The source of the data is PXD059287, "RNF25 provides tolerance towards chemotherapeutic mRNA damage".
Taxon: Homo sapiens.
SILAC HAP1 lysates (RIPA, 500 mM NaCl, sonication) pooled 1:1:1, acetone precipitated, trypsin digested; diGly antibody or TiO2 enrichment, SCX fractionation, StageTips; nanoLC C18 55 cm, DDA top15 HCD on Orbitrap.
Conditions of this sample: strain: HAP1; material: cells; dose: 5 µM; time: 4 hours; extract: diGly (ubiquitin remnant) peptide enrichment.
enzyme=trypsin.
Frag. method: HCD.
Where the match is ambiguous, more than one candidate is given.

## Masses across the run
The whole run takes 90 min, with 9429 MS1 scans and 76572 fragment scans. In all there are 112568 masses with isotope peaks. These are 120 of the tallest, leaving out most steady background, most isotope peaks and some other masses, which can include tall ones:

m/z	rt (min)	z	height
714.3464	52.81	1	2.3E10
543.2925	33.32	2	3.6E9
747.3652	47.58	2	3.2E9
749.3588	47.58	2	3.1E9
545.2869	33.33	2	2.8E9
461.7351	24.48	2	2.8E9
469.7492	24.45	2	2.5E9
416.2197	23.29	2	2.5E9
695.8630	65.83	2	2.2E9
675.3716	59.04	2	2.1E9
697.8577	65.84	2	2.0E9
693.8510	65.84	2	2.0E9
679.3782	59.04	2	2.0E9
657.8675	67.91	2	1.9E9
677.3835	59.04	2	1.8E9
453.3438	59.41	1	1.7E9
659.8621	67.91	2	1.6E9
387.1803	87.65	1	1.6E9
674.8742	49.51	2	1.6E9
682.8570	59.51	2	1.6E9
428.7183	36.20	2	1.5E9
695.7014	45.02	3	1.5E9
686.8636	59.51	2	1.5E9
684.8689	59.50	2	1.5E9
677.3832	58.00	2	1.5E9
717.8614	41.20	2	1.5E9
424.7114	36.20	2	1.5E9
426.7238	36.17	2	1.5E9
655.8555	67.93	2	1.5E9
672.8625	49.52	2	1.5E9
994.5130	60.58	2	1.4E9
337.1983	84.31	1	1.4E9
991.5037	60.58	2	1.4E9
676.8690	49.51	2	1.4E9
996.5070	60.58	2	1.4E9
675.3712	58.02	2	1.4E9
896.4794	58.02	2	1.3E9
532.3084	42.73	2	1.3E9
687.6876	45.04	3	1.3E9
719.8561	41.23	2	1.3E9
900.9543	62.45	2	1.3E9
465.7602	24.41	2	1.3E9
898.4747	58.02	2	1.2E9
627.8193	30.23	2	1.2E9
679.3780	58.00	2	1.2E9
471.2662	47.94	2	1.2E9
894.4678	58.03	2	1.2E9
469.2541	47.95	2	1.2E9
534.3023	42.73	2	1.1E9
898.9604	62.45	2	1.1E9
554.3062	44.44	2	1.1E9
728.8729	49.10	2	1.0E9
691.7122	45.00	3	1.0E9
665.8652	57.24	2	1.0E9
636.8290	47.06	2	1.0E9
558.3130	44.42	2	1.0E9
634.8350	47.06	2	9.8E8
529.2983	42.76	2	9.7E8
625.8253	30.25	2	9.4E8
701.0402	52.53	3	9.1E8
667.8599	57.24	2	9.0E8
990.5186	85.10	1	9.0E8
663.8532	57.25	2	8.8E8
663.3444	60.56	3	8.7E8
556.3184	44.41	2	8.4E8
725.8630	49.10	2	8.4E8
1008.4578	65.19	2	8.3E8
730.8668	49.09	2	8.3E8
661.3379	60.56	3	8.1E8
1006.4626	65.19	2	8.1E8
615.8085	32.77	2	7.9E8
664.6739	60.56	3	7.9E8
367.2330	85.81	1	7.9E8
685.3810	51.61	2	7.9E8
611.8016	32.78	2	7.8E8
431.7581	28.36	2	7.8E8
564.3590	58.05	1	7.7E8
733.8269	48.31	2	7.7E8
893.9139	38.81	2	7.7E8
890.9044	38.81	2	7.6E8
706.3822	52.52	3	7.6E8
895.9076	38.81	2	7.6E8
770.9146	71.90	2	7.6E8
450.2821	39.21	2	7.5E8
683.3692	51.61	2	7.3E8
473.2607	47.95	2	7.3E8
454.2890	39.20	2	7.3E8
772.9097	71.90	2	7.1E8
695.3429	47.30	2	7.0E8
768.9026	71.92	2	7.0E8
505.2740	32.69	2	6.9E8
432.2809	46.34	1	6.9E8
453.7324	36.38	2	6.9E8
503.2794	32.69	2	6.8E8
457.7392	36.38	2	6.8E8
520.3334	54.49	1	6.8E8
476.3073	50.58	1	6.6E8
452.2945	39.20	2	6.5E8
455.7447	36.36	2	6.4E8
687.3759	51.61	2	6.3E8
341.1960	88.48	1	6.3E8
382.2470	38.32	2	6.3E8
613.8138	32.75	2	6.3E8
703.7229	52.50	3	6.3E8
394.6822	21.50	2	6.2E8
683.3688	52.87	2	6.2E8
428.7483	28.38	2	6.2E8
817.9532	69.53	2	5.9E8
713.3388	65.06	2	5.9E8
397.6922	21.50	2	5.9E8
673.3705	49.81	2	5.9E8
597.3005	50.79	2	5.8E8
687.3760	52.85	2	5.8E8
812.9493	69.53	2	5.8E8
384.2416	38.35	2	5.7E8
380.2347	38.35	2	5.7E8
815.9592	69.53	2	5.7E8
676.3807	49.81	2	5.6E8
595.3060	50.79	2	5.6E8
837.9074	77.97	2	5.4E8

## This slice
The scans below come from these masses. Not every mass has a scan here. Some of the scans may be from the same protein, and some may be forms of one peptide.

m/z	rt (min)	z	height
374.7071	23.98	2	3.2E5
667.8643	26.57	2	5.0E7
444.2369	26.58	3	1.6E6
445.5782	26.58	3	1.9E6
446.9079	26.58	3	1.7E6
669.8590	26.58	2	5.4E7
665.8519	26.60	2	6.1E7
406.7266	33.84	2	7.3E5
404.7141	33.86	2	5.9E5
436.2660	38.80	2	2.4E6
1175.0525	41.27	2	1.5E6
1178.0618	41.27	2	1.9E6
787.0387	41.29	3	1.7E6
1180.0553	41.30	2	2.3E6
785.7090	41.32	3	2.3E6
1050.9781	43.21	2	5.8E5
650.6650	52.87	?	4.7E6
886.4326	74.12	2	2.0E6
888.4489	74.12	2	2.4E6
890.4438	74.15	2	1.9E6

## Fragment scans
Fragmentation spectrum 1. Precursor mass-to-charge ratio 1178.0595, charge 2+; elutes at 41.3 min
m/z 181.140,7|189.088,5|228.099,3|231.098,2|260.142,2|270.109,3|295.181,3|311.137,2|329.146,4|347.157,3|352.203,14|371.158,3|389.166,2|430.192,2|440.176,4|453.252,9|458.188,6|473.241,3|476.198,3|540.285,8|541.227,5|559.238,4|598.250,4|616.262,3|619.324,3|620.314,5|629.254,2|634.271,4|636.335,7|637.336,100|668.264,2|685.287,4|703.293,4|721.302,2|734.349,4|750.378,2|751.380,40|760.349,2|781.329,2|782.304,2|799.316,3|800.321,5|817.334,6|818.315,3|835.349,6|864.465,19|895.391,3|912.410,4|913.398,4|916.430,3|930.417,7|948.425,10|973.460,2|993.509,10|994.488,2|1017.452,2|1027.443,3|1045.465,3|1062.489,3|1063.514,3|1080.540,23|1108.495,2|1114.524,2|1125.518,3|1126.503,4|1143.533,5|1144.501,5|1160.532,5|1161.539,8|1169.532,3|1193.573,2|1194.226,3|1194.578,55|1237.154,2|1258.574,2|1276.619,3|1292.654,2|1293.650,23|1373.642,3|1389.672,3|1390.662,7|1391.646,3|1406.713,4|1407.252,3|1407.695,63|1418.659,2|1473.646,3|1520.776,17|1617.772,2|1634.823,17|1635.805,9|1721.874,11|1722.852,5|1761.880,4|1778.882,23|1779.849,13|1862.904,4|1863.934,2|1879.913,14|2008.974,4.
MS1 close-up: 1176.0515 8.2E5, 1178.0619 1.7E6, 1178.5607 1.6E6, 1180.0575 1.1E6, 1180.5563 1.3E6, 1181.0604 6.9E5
What each peak is: 181.140: y1; 189.088: b2; 228.099: b3-H2O; 231.098: int TE; 295.181: y2; 329.146: b4-H2O; 347.157: b4; 352.203: y3; 389.166: int TGTE; 430.192: int VNSE; 453.252: y4; 458.188: b5-H2O; 476.198: b5; 540.285: y5; 559.238: b6-H2O; 616.262: b7-H2O; 619.324: y6-H2O; 620.314: y6-NH3; 634.271: b7; 637.336: y6; 703.293: b8-H2O; 721.302: b8; 734.349: y7-NH3; 751.380: y7; 817.334: b9-H2O; 818.315: b9-NH3; 835.349: b9; 864.465: y8; 930.417: b10-H2O; 948.425: b10; 993.509: y9; 1063.514: y10-NH3; 1080.540: y10; 1143.533: b12-H2O; 1144.501: b12-NH3; 1161.539: b12; 1194.578: y11; 1258.574: b13-NH3; 1276.619: y12-NH3; 1293.650: y12; 1389.672: y13-H2O; 1390.662: y13-NH3; 1407.695: y13; 1473.646: b15-H2O; 1520.776: y14; 1634.823: y15; 1721.874: y16; 1778.882: y17; 1862.904: y18-NH3; 1879.913: y18; 2008.974: y19
Interpretation: STGTETGSNINVNSELNPSTGNR[+6.0201], probability 0.99

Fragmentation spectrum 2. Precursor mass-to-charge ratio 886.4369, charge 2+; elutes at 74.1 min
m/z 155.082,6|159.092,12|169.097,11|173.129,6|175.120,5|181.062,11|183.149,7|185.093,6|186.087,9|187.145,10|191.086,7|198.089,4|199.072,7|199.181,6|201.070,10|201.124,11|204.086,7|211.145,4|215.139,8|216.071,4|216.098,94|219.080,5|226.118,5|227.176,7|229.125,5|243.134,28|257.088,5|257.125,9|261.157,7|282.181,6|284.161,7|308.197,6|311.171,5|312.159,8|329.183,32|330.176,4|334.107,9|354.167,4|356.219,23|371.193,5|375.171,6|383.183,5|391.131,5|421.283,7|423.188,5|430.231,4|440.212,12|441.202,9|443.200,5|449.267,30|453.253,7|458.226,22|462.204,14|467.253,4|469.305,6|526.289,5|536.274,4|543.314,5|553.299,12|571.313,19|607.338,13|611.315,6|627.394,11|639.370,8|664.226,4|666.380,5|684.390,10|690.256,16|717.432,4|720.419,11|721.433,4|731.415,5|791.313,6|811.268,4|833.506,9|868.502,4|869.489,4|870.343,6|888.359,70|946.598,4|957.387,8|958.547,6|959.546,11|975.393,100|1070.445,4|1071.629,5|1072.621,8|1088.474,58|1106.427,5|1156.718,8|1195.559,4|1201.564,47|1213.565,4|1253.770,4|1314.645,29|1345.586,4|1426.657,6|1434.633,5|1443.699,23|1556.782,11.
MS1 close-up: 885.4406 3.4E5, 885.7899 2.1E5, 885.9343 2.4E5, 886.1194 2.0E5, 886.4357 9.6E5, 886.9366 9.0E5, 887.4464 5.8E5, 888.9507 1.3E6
What each peak is: 173.129: int IS-CO; 185.093: int SP; 198.089: b2-H2O; 199.072: b2-NH3; 199.181: int LL-CO; 201.124: int IS; 215.139: int LE-CO; 216.098: b2; 227.176: int LL; 243.134: int LE; 311.171: b3-H2O; 312.159: b3-NH3; 329.183: b3; 356.219: int LEL; 371.193: int QLE; 375.171: y2; 430.231: a4; 440.212: b4-H2O; 441.202: b4-NH3; 458.226: b4; 462.204: y3; 469.305: int LELL; 543.314: a5; 553.299: b5-H2O; 571.313: b5; 666.380: b6-H2O; 684.390: b6; 690.256: y4; 791.313: y5; 870.343: y6-H2O; 888.359: y6; 957.387: y7-H2O; 975.393: y7; 1088.474: y8; 1201.564: y9; 1314.645: y10; 1426.657: y11-NH3; 1443.699: y11; 1556.782: y12
Interpretation: SQLELLISPTC[+125.0477]SC[+125.0477]K, probability 0.90

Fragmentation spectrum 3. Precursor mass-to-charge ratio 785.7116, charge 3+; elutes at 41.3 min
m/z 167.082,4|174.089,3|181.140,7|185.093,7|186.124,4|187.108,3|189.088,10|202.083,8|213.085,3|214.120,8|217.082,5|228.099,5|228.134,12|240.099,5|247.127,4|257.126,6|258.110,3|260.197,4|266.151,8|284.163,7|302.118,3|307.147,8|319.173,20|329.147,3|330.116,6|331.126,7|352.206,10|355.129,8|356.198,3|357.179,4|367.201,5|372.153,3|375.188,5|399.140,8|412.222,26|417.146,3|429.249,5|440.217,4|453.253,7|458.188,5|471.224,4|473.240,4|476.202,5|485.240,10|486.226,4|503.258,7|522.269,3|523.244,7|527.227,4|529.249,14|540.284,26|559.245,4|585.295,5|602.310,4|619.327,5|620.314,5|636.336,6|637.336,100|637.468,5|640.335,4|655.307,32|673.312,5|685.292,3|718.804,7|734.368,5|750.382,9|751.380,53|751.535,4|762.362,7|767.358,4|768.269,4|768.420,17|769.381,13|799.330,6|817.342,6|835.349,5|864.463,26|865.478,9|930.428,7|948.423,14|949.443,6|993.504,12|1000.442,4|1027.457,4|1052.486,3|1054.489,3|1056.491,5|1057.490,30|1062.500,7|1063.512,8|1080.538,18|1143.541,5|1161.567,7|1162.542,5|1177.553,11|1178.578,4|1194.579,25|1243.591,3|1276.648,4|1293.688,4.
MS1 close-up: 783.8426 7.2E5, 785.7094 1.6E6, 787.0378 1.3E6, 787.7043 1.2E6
The same neutral mass as scan 1, in a different charge state and at about the same time. The peaks in common include that scan's y4, y5, y6, y7, y8, y9, y10 and y11.
What each peak is: 167.082: int PS-H2O; 174.089: int SN-CO; 181.140: y1; 185.093: int PS; 186.124: int NV-CO; 189.088: b2; 202.083: int SN; 214.120: int NV; 217.082: int SE; 228.099: b3-H2O; 228.134: int NI; 319.173: y6²⁺; 329.147: b4-H2O; 331.126: int NSE; 352.206: y3; 357.179: int ELN; 412.222: int LNPS; 453.253: y4; 458.188: b5-H2O; 476.202: b5; 522.269: y5-H2O; 540.284: y5; 619.327: y6-H2O; 620.314: y6-NH3; 637.336: y6; 751.380: y7; 817.342: b9-H2O; 835.349: b9; 864.463: y8; 930.428: b10-H2O; 948.423: b10; 993.504: y9; 1063.512: y10-NH3; 1080.538: y10; 1143.541: b12-H2O; 1177.553: y11-NH3; 1194.579: y11
Interpretation: STGTETGSNINVNSELNPSTGNR[+6.0201], probability 0.99

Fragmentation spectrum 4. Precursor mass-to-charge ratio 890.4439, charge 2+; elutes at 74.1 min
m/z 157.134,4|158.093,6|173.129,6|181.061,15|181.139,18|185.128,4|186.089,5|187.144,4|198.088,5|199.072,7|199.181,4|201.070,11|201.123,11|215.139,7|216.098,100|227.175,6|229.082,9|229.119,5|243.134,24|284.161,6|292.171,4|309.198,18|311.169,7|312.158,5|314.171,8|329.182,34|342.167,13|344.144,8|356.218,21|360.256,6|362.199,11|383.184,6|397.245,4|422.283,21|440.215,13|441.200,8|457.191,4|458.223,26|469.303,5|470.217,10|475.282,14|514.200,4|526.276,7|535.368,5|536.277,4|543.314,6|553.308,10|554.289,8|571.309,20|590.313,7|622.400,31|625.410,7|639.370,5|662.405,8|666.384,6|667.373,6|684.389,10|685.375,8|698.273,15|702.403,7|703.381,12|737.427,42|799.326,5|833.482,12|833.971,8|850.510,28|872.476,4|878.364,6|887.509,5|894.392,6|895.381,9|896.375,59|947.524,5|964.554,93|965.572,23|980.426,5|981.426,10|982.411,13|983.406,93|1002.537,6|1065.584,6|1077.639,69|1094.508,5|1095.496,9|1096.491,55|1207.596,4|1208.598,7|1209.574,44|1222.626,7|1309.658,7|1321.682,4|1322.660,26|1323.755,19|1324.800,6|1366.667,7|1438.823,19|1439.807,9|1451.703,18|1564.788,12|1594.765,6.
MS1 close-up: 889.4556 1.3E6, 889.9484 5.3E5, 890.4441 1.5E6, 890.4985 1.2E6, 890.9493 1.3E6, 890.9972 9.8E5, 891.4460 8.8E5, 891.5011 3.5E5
Compared with scan 2, the neutral mass is about 8.01 Da heavier. Shared peaks include scan 2's b2, b3, b4, b5 and b6. Moved by the same mass: that scan's y2 to 383.184, y3 to 470.217, y4 to 698.273, y5 to 799.326, y6 to 896.375.
What each peak is: 173.129: int IS-CO; 198.088: b2-H2O; 199.072: b2-NH3; 199.181: int LL-CO; 201.123: int IS; 215.139: int LE-CO; 216.098: b2; 227.175: int LL; 243.134: int LE; 311.169: b3-H2O; 312.158: b3-NH3; 329.182: b3; 356.218: int LEL; 383.184: y2; 440.215: b4-H2O; 441.200: b4-NH3; 458.223: b4; 469.303: int LELL; 470.217: y3; 514.200: int SPTC[+125.0477]; 543.314: a5; 571.309: b5; 666.384: b6-H2O; 667.373: b6-NH3; 684.389: b6; 698.273: y4; 799.326: y5; 878.364: y6-H2O; 896.375: y6; 983.406: y7; 1065.584: b10-NH3; 1096.491: y8; 1209.574: y9; 1322.660: y10; 1451.703: y11; 1564.788: y12
Interpretation: SQLELLISPTC[+125.0477]SC[+125.0477]K[+8.0142], probability 0.90

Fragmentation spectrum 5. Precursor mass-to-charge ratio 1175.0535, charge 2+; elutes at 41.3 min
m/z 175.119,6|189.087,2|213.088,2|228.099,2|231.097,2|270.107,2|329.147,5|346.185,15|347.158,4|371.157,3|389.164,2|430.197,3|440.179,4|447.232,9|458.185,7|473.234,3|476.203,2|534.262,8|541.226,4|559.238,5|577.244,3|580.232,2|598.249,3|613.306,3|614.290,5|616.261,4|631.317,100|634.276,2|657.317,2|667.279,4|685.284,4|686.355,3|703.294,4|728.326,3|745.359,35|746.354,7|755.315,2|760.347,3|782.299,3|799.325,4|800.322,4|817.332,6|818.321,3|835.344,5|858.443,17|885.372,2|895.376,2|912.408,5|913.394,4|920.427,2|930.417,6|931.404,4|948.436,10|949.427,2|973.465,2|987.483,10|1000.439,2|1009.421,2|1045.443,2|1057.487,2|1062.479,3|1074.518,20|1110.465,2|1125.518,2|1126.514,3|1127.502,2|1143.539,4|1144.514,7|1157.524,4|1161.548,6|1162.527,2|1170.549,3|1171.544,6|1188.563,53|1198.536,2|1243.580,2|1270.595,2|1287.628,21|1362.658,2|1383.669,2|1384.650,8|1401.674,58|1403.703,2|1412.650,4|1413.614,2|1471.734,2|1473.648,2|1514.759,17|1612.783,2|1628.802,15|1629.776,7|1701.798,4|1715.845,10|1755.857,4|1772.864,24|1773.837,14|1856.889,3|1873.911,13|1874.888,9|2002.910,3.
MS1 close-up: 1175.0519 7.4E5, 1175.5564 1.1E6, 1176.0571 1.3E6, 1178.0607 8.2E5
Relative to scan 1, this peptide measures about 6.01 Da lighter. Shared peaks include scan 1's b2, b4, b5, b7, b9, b10 and b12. Shifted by that mass: that scan's y3 to 346.185, y4 to 447.232, y5 to 534.262, y6 to 631.317, y7 to 745.359.
What each peak is: 175.119: y1; 189.087: b2; 213.088: int TE-H2O; 228.099: b3-H2O; 231.097: int TE; 329.147: b4-H2O; 346.185: y3; 347.158: b4; 430.197: y4-NH3; 447.232: y4; 458.185: b5-H2O; 476.203: b5; 534.262: y5; 559.238: b6-H2O; 577.244: b6; 613.306: y6-H2O; 614.290: y6-NH3; 616.261: b7-H2O; 631.317: y6; 634.276: b7; 703.294: b8-H2O; 728.326: y7-NH3; 745.359: y7; 817.332: b9-H2O; 818.321: b9-NH3; 835.344: b9; 858.443: y8; 930.417: b10-H2O; 931.404: b10-NH3; 948.436: b10; 987.483: y9; 1045.443: b11-NH3; 1057.487: y10-NH3; 1062.479: b11; 1074.518: y10; 1143.539: b12-H2O; 1144.514: b12-NH3; 1161.548: b12; 1170.549: y11-H2O; 1171.544: y11-NH3; 1188.563: y11; 1270.595: y12-NH3; 1287.628: y12; 1383.669: y13-H2O; 1384.650: y13-NH3; 1401.674: y13; 1473.648: b15-H2O; 1514.759: y14; 1628.802: y15; 1715.845: y16; 1755.857: y17-NH3; 1772.864: y17; 1856.889: y18-NH3; 1873.911: y18; 2002.910: y19
Interpretation: STGTETGSNINVNSELNPSTGNR, probability 0.99

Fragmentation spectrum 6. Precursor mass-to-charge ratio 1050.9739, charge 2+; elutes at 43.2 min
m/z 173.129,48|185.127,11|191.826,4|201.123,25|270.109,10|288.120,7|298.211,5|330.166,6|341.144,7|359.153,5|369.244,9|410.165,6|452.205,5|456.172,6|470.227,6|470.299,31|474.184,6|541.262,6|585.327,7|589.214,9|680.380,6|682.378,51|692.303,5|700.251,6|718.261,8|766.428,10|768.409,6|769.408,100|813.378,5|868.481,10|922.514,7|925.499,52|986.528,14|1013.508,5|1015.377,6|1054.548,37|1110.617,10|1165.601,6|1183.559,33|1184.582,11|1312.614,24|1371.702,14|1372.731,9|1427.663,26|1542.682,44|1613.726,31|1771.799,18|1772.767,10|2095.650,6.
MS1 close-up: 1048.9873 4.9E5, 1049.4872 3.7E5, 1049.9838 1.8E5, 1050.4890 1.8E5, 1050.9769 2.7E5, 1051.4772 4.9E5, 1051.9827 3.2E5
What each peak is: 173.129: a2; 185.127: y1; 201.123: b2; 270.109: int EGT-H2O; 288.120: int EGT; 298.211: y2; 330.166: b3; 369.244: y3; 470.227: b5-H2O; 470.299: y4; 541.262: b6-H2O; 585.327: y5; 682.378: y6; 769.408: y7; 868.481: y8; 925.499: y9; 1054.548: y10; 1183.559: y11; 1312.614: y12; 1427.663: y13; 1542.682: y14; 1613.726: y15; 1771.799: y17
Interpretation: SIEGTADDEEEGVSPDTAIR[+10.0083], probability 0.99

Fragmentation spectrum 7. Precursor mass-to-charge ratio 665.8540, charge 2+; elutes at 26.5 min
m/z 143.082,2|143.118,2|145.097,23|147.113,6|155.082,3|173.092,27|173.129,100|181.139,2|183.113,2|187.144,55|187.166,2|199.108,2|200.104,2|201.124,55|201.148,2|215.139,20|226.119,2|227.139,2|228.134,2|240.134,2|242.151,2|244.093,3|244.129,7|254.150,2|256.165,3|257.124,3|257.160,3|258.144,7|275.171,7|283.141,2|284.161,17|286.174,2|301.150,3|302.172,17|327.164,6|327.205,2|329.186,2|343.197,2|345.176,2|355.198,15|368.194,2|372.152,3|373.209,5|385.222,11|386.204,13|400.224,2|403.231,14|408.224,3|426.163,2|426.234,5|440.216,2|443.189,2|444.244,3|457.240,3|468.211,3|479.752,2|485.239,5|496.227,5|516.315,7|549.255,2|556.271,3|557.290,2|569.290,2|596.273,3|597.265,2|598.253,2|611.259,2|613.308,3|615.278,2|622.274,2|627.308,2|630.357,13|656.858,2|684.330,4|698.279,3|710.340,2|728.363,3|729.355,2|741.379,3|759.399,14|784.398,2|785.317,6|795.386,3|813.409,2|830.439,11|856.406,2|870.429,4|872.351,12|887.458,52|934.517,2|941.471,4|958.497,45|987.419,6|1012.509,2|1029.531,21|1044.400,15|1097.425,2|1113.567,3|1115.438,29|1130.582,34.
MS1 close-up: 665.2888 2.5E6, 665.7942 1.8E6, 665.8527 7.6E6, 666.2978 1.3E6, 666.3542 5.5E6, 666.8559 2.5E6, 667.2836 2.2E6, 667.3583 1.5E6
What each peak is: 143.082: int AA; 145.097: int TA-CO; 147.113: y1; 155.082: int TA-H2O; 173.092: int TA; 173.129: a2; 183.113: b2-H2O; 200.104: int AAG; 201.124: b2; 226.119: int TAA-H2O; 228.134: int NI; 242.151: int IQ; 244.093: int EN; 244.129: int TAA; 257.124: int QQ; 257.160: y2-H2O; 258.144: y2-NH3; 275.171: y2; 284.161: b3-H2O; 301.150: int TAAG; 302.172: b3; 343.197: int VTAA; 355.198: b4-H2O; 372.152: int GAEN; 373.209: b4; 385.222: y3-H2O; 386.204: y3-NH3; 403.231: y3; 426.234: b5-H2O; 444.244: b5; 479.752: y9²⁺; 485.239: int ENIQ; 516.315: y4; 630.357: y5; 759.399: y6; 813.409: y7-NH3; 830.439: y7; 870.429: y8-NH3; 887.458: y8; 941.471: y9-NH3; 958.497: y9; 1012.509: y10-NH3; 1029.531: y10; 1130.582: y11
Interpretation: TVTAAGAENIQQK, probability 0.99

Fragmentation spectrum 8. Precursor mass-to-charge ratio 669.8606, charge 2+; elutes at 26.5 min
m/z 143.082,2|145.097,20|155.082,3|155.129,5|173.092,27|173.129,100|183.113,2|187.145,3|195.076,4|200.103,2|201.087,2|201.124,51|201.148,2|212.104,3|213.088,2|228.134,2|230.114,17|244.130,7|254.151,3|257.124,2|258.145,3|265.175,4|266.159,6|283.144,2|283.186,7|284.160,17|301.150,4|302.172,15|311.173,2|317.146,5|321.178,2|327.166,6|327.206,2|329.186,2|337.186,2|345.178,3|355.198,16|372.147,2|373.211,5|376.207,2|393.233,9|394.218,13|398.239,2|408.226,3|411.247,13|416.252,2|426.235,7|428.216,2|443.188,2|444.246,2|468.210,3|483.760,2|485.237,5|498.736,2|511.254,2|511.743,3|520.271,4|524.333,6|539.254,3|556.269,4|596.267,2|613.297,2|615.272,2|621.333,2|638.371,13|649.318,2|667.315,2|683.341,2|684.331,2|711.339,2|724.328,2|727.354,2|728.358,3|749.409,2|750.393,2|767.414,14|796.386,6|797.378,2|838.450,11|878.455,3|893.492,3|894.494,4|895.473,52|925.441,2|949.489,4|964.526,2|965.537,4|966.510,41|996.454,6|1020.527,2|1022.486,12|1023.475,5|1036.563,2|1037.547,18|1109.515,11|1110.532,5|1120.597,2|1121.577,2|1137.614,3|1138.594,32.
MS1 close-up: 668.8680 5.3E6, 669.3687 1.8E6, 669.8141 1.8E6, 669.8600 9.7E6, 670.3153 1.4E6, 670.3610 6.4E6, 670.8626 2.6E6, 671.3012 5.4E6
Against scan 7, this peptide measures about 8.01 Da heavier. The peaks in common include that scan's b2, b3, b4 and b5. Shifted by that mass: scan 7's y1 to 155.129, y2 to 283.186, y3 to 411.247, y4 to 524.333, y5 to 638.371.
What each peak is: 143.082: int AA; 145.097: int TA-CO; 155.082: int TA-H2O; 155.129: y1; 173.092: int TA; 173.129: a2; 183.113: b2-H2O; 200.103: int AAG; 201.087: int AE; 201.124: b2; 228.134: int NI; 244.130: int TAA; 257.124: int QQ; 265.175: y2-H2O; 266.159: y2-NH3; 283.186: y2; 284.160: b3-H2O; 301.150: int TAAG; 302.172: b3; 355.198: b4-H2O; 373.211: b4; 393.233: y3-H2O; 394.218: y3-NH3; 411.247: y3; 416.252: a5; 426.235: b5-H2O; 428.216: int AENI; 444.246: b5; 483.760: y9²⁺; 485.237: int ENIQ; 524.333: y4; 638.371: y5; 683.341: b8-H2O; 749.409: y6-H2O; 750.393: y6-NH3; 767.414: y6; 797.378: b9-H2O; 838.450: y7; 878.455: y8-NH3; 895.473: y8; 949.489: y9-NH3; 966.510: y9; 1020.527: y10-NH3; 1037.547: y10; 1121.577: y11-NH3; 1138.594: y11
Interpretation: TVTAAGAENIQQK[+8.0142], probability 0.99

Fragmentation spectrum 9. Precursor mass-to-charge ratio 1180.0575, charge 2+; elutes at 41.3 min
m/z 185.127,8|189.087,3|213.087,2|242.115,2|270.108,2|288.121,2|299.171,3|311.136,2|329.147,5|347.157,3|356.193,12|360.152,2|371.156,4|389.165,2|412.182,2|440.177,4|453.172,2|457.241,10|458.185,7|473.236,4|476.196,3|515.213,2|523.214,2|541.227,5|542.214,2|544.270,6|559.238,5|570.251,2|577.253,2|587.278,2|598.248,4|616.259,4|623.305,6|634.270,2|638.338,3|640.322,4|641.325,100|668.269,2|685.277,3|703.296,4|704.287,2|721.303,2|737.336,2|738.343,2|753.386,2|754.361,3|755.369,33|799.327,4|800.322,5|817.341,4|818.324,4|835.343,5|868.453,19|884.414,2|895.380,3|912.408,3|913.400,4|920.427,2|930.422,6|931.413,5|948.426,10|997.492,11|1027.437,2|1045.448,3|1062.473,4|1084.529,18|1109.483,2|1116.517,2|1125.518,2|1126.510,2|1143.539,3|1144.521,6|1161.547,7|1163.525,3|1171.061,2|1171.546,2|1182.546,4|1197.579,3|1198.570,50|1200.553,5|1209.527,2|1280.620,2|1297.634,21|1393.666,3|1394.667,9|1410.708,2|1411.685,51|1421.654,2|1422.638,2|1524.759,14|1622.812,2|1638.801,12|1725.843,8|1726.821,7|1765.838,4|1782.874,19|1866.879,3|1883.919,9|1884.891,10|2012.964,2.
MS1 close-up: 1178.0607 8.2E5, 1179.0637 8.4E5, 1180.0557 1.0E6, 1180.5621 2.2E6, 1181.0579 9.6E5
Relative to scan 5, the neutral mass is about 10.01 Da heavier. Shared peaks include scan 5's b4, b5, b6, b7, b9, b10, b11 and b12. Shifted by that mass: that scan's y1 to 185.127, y3 to 356.193, y4 to 457.241, y5 to 544.270, y6 to 641.325.
What each peak is: 185.127: y1; 189.087: b2; 270.108: int GTE-H2O; 288.121: int GTE; 299.171: y2; 329.147: b4-H2O; 347.157: b4; 356.193: y3; 360.152: int TGSN; 389.165: int TGTE; 457.241: y4; 458.185: b5-H2O; 476.196: b5; 544.270: y5; 559.238: b6-H2O; 577.253: b6; 616.259: b7-H2O; 634.270: b7; 640.322: y12-H2O²⁺; 641.325: y6; 703.296: b8-H2O; 721.303: b8; 738.343: y7-NH3; 755.369: y7; 817.341: b9-H2O; 818.324: b9-NH3; 835.343: b9; 868.453: y8; 930.422: b10-H2O; 931.413: b10-NH3; 948.426: b10; 997.492: y9; 1045.448: b11-NH3; 1062.473: b11; 1084.529: y10; 1143.539: b12-H2O; 1144.521: b12-NH3; 1161.547: b12; 1171.061: prec-H2O²⁺; 1171.546: prec-NH3²⁺; 1198.570: y11; 1280.620: y12-NH3; 1297.634: y12; 1393.666: y13-H2O; 1394.667: y13-NH3; 1411.685: y13; 1524.759: y14; 1638.801: y15; 1725.843: y16; 1765.838: y17-NH3; 1782.874: y17; 1866.879: y18-NH3; 1883.919: y18; 2012.964: y19
Interpretation: STGTETGSNINVNSELNPSTGNR[+10.0083], probability 0.99

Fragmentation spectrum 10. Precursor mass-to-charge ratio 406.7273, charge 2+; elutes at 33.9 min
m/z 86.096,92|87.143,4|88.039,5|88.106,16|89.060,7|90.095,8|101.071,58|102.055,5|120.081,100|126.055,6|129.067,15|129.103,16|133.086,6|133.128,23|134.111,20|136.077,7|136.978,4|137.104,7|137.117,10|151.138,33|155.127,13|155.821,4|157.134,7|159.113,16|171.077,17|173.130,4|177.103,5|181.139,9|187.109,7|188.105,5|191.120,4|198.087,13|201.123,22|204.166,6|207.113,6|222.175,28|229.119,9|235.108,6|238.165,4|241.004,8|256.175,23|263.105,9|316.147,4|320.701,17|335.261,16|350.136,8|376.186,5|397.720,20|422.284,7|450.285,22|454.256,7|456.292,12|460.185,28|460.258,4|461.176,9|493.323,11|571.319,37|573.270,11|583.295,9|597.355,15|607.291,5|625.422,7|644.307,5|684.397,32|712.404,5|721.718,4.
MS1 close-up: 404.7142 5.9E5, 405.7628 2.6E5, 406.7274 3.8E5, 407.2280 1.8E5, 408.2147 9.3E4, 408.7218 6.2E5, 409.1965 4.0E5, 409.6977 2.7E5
What each peak is: 86.096: L/I immonium; 88.039: D immonium; 101.071: a1; 120.081: F immonium; 133.128: y1-H2O; 134.111: y1-NH3; 151.138: y1; 188.105: a2; 198.087: b2-H2O; 201.123: int DL-CO; 204.166: y2-H2O; 207.113: int SF-CO; 222.175: y2; 229.119: int DL; 235.108: int SF; 263.105: int FD; 335.261: y3; 350.136: int SFD; 376.186: int FDL; 397.720: prec-H2O²⁺; 450.285: y4; 460.185: b4-H2O; 573.270: b5-H2O; 597.355: y5; 644.307: b6-H2O; 684.397: y6
Interpretation: QSFDLAK[+4.0251], probability 0.99

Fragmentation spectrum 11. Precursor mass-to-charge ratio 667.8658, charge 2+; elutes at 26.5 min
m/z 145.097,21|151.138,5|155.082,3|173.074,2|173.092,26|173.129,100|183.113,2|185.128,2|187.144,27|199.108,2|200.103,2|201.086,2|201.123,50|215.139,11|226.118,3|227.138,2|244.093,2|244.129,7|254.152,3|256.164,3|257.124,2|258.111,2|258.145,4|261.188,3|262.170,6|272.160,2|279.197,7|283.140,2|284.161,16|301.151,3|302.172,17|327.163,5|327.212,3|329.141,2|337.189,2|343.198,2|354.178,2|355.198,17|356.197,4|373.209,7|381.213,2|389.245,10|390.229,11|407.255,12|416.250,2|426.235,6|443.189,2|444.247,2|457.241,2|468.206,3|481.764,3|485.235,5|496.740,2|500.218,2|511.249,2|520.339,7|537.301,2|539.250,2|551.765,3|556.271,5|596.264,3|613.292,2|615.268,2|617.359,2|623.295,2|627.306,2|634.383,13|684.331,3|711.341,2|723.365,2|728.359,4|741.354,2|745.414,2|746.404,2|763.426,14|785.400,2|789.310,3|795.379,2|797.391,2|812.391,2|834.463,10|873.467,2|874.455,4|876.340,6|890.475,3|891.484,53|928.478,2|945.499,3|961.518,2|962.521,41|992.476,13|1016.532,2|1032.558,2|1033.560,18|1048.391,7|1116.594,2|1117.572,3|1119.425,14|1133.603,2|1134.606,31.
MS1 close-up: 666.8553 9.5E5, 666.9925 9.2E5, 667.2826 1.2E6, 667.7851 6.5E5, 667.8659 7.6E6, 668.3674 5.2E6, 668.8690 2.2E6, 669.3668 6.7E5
Compared with scan 7, the neutral mass is about 4.02 Da heavier. Shared peaks include that scan's b2, b3, b4 and b5. Shifted by that mass: scan 7's y1 to 151.138, y2 to 279.197, y3 to 407.255, y4 to 520.339, y5 to 634.383.
What each peak is: 145.097: int TA-CO; 151.138: y1; 155.082: int TA-H2O; 173.092: int TA; 173.129: a2; 183.113: b2-H2O; 200.103: int AAG; 201.086: int AE; 201.123: b2; 226.118: int TAA-H2O; 244.093: int EN; 244.129: int TAA; 254.152: int VTA-H2O; 257.124: int QQ; 261.188: y2-H2O; 262.170: y2-NH3; 272.160: int VTA; 279.197: y2; 284.161: b3-H2O; 301.151: int TAAG; 302.172: b3; 343.198: int VTAA; 355.198: b4-H2O; 373.209: b4; 389.245: y3-H2O; 390.229: y3-NH3; 407.255: y3; 416.250: a5; 426.235: b5-H2O; 444.247: b5; 481.764: y9²⁺; 485.235: int ENIQ; 520.339: y4; 617.359: y5-NH3; 634.383: y5; 745.414: y6-H2O; 746.404: y6-NH3; 763.426: y6; 834.463: y7; 873.467: y8-H2O; 874.455: y8-NH3; 891.484: y8; 928.478: b10; 945.499: y9-NH3; 962.521: y9; 1016.532: y10-NH3; 1033.560: y10; 1116.594: y11-H2O; 1117.572: y11-NH3; 1134.606: y11
Interpretation: TVTAAGAENIQQK[+4.0251], probability 0.99

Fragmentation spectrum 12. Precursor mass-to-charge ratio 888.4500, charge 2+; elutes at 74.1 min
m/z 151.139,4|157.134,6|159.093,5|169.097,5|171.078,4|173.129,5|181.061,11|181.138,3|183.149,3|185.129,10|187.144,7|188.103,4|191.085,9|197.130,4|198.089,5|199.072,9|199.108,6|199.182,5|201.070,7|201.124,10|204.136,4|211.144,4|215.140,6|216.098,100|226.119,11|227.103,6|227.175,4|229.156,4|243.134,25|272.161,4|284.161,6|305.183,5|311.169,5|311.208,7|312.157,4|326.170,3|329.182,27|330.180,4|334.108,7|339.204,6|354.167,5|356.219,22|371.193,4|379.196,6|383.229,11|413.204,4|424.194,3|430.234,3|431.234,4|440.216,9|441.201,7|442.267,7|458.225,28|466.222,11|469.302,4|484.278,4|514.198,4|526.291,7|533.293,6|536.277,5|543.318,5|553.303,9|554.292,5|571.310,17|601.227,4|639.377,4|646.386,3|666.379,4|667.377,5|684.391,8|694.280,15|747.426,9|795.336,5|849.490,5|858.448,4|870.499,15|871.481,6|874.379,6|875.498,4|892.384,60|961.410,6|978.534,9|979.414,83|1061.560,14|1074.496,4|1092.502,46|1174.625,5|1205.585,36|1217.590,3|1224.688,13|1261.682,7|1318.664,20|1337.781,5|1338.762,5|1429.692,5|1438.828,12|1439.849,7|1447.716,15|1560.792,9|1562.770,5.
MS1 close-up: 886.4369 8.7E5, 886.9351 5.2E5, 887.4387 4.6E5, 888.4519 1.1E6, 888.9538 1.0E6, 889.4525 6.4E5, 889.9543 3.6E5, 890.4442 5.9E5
Compared with scan 2, the neutral mass is about 4.03 Da heavier. The peaks in common include scan 2's b2, b3, b4, b5 and b6. Moved by the same mass: that scan's y2 to 379.196, y3 to 466.222, y4 to 694.280, y5 to 795.336, y6 to 892.384.
What each peak is: 151.139: y1; 173.129: int IS-CO; 188.103: a2; 198.089: b2-H2O; 199.072: b2-NH3; 199.108: int PT; 199.182: int LL-CO; 201.124: int IS; 215.140: int LE-CO; 216.098: b2; 227.175: int LL; 243.134: int LE; 311.169: b3-H2O; 312.157: b3-NH3; 329.182: b3; 356.219: int LEL; 371.193: int QLE; 379.196: y2; 430.234: a4; 440.216: b4-H2O; 441.201: b4-NH3; 458.225: b4; 466.222: y3; 469.302: int LELL; 484.278: int QLEL; 514.198: int SPTC[+125.0477]; 543.318: a5; 553.303: b5-H2O; 554.292: b5-NH3; 571.310: b5; 666.379: b6-H2O; 667.377: b6-NH3; 684.391: b6; 694.280: y4; 795.336: y5; 874.379: y6-H2O; 892.384: y6; 961.410: y7-H2O; 979.414: y7; 1074.496: y8-H2O; 1092.502: y8; 1205.585: y9; 1318.664: y10; 1429.692: y11-H2O; 1447.716: y11; 1560.792: y12
Interpretation: SQLELLISPTC[+125.0477]SC[+125.0477]K[+4.0251], probability 0.90

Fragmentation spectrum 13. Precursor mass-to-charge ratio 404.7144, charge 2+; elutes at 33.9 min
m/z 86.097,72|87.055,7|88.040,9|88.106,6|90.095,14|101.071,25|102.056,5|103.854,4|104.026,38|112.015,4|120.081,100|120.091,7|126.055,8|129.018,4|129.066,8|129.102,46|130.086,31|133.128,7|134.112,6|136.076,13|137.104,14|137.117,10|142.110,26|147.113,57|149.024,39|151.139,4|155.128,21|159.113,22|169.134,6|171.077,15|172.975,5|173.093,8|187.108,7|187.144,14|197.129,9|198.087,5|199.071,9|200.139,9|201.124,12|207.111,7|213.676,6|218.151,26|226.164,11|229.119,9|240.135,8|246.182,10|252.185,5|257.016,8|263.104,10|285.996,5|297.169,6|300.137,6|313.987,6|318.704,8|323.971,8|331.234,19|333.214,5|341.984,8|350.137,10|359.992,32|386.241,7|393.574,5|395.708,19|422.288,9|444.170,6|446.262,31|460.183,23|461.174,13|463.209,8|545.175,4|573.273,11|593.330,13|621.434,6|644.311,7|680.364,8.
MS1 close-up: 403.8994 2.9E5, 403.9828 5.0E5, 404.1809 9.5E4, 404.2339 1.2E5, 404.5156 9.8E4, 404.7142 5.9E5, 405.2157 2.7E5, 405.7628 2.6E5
Compared with scan 10, this peptide measures about 4.03 Da lighter. Moved by the same mass: scan 10's y1 to 147.113, y2 to 218.151, y3 to 331.234, y4 to 446.262, y5 to 593.330.
What each peak is: 86.097: L/I immonium; 88.040: D immonium; 101.071: a1; 120.081: F immonium; 129.102: y1-H2O; 130.086: y1-NH3; 147.113: y1; 198.087: b2-H2O; 199.071: b2-NH3; 200.139: y2-H2O; 201.124: y2-NH3; 218.151: y2; 229.119: int DL; 263.104: int FD; 297.169: y5²⁺; 331.234: y3; 350.137: int SFD; 395.708: prec-H2O²⁺; 446.262: y4; 460.183: b4-H2O; 573.273: b5-H2O; 593.330: y5; 644.311: b6-H2O; 680.364: y6
Interpretation: QSFDLAK, probability 0.99

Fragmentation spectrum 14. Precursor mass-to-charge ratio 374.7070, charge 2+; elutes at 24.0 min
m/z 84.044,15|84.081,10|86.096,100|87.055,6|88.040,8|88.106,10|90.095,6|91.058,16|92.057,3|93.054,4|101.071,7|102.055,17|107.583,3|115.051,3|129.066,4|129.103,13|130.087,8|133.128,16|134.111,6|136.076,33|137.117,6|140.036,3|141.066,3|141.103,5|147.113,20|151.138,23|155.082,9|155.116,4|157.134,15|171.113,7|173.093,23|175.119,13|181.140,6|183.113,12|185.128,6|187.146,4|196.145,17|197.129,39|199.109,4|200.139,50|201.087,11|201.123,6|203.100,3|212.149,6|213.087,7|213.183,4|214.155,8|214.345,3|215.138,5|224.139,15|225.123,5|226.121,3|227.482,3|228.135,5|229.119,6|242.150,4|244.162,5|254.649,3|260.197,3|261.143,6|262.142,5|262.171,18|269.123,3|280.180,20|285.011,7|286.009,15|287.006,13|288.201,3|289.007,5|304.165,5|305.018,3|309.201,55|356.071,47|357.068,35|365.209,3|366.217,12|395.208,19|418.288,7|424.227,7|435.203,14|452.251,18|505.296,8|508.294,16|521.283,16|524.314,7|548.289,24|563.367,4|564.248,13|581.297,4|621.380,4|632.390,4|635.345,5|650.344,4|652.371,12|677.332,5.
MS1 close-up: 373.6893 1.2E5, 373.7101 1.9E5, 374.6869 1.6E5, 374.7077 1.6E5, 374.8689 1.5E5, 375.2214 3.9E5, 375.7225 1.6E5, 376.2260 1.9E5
What each peak is: 86.096: L/I immonium; 87.055: a1; 88.040: D immonium; 137.117: y1-H2O; 200.139: a2; 212.149: y2; 228.135: b2; 261.143: y5²⁺; 309.201: y3; 424.227: y4; 521.283: y5
Interpretation: NLPDPGK[+8.0142], probability 0.40 / other, probability 0.60

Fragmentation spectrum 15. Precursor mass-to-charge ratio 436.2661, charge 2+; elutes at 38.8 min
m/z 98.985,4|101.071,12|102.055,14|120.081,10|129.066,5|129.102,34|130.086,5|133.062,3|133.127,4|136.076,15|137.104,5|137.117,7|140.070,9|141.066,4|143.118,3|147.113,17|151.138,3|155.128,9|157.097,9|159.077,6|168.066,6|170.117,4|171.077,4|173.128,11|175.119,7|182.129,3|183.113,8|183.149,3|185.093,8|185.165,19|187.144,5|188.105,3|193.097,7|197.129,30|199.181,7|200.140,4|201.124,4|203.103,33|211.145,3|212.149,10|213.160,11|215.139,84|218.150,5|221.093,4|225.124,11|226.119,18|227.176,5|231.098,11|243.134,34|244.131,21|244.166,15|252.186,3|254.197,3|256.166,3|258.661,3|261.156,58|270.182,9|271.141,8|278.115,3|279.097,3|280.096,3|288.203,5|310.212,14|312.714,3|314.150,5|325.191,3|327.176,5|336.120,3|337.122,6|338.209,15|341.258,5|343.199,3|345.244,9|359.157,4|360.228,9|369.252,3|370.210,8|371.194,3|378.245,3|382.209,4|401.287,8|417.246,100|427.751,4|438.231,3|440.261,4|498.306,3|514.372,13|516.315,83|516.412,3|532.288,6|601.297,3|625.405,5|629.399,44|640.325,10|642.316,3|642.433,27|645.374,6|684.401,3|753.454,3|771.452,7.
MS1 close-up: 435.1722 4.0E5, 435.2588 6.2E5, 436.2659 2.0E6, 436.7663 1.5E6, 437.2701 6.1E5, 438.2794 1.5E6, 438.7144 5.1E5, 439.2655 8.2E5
What each peak is: 102.055: a1; 133.127: y1-H2O; 151.138: y1; 215.139: a2; 225.124: b2-H2O; 243.134: b2; 258.661: y4²⁺; 288.203: y2; 338.209: b3-H2O; 401.287: y3; 427.751: prec-NH3²⁺; 498.306: y4-H2O; 516.315: y4; 629.399: y5
Interpretation: ELLDLHK[+4.0251], probability 0.75 / LELLDLR, probability 0.15 / other, probability 0.10
Another sequence also explains some of the peaks.

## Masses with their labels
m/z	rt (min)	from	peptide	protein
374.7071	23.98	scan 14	NLPDPGK[+8.0142] (only a guess)	PDS5A (or a close relative), if the peptide is right
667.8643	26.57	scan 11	TVTAAGAENIQQK[+4.0251]	PDS5A
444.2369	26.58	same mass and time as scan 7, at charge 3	TVTAAGAENIQQK	PDS5A
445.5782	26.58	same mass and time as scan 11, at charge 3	TVTAAGAENIQQK[+4.0251]	PDS5A
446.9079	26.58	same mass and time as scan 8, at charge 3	TVTAAGAENIQQK[+8.0142]	PDS5A
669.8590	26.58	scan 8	TVTAAGAENIQQK[+8.0142]	PDS5A
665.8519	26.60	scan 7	TVTAAGAENIQQK	PDS5A
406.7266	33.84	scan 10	QSFDLAK[+4.0251]	PDS5A
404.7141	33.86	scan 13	QSFDLAK	PDS5A
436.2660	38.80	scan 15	ELLDLHK[+4.0251] (uncertain)	PDS5A, if the peptide is right
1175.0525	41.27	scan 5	STGTETGSNINVNSELNPSTGNR	PDS5A
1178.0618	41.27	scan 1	STGTETGSNINVNSELNPSTGNR[+6.0201]	PDS5A
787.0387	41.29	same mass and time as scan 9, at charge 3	STGTETGSNINVNSELNPSTGNR[+10.0083]	PDS5A
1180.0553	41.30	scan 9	STGTETGSNINVNSELNPSTGNR[+10.0083]	PDS5A
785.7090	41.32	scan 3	STGTETGSNINVNSELNPSTGNR[+6.0201]	PDS5A
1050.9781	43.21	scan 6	SIEGTADDEEEGVSPDTAIR[+10.0083]	PDS5A
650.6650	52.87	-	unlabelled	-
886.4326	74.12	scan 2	SQLELLISPTC[+125.0477]SC[+125.0477]K	PDS5A
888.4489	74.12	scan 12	SQLELLISPTC[+125.0477]SC[+125.0477]K[+4.0251]	PDS5A
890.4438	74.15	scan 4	SQLELLISPTC[+125.0477]SC[+125.0477]K[+8.0142]	PDS5A

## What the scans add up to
- Scans 1, 2, 3, 4, 5, 6, 7, 8, 9, 10, 11, 12 and 13: 5 peptides of Sister chromatid cohesion protein PDS5 homolog A (PDS5A, Q29RF7). These scans cover residues 223-229, 571-584, 638-657, 1159-1181 and 1240-1252 of its 1337 residues. Scans 14 and 15 may belong here too.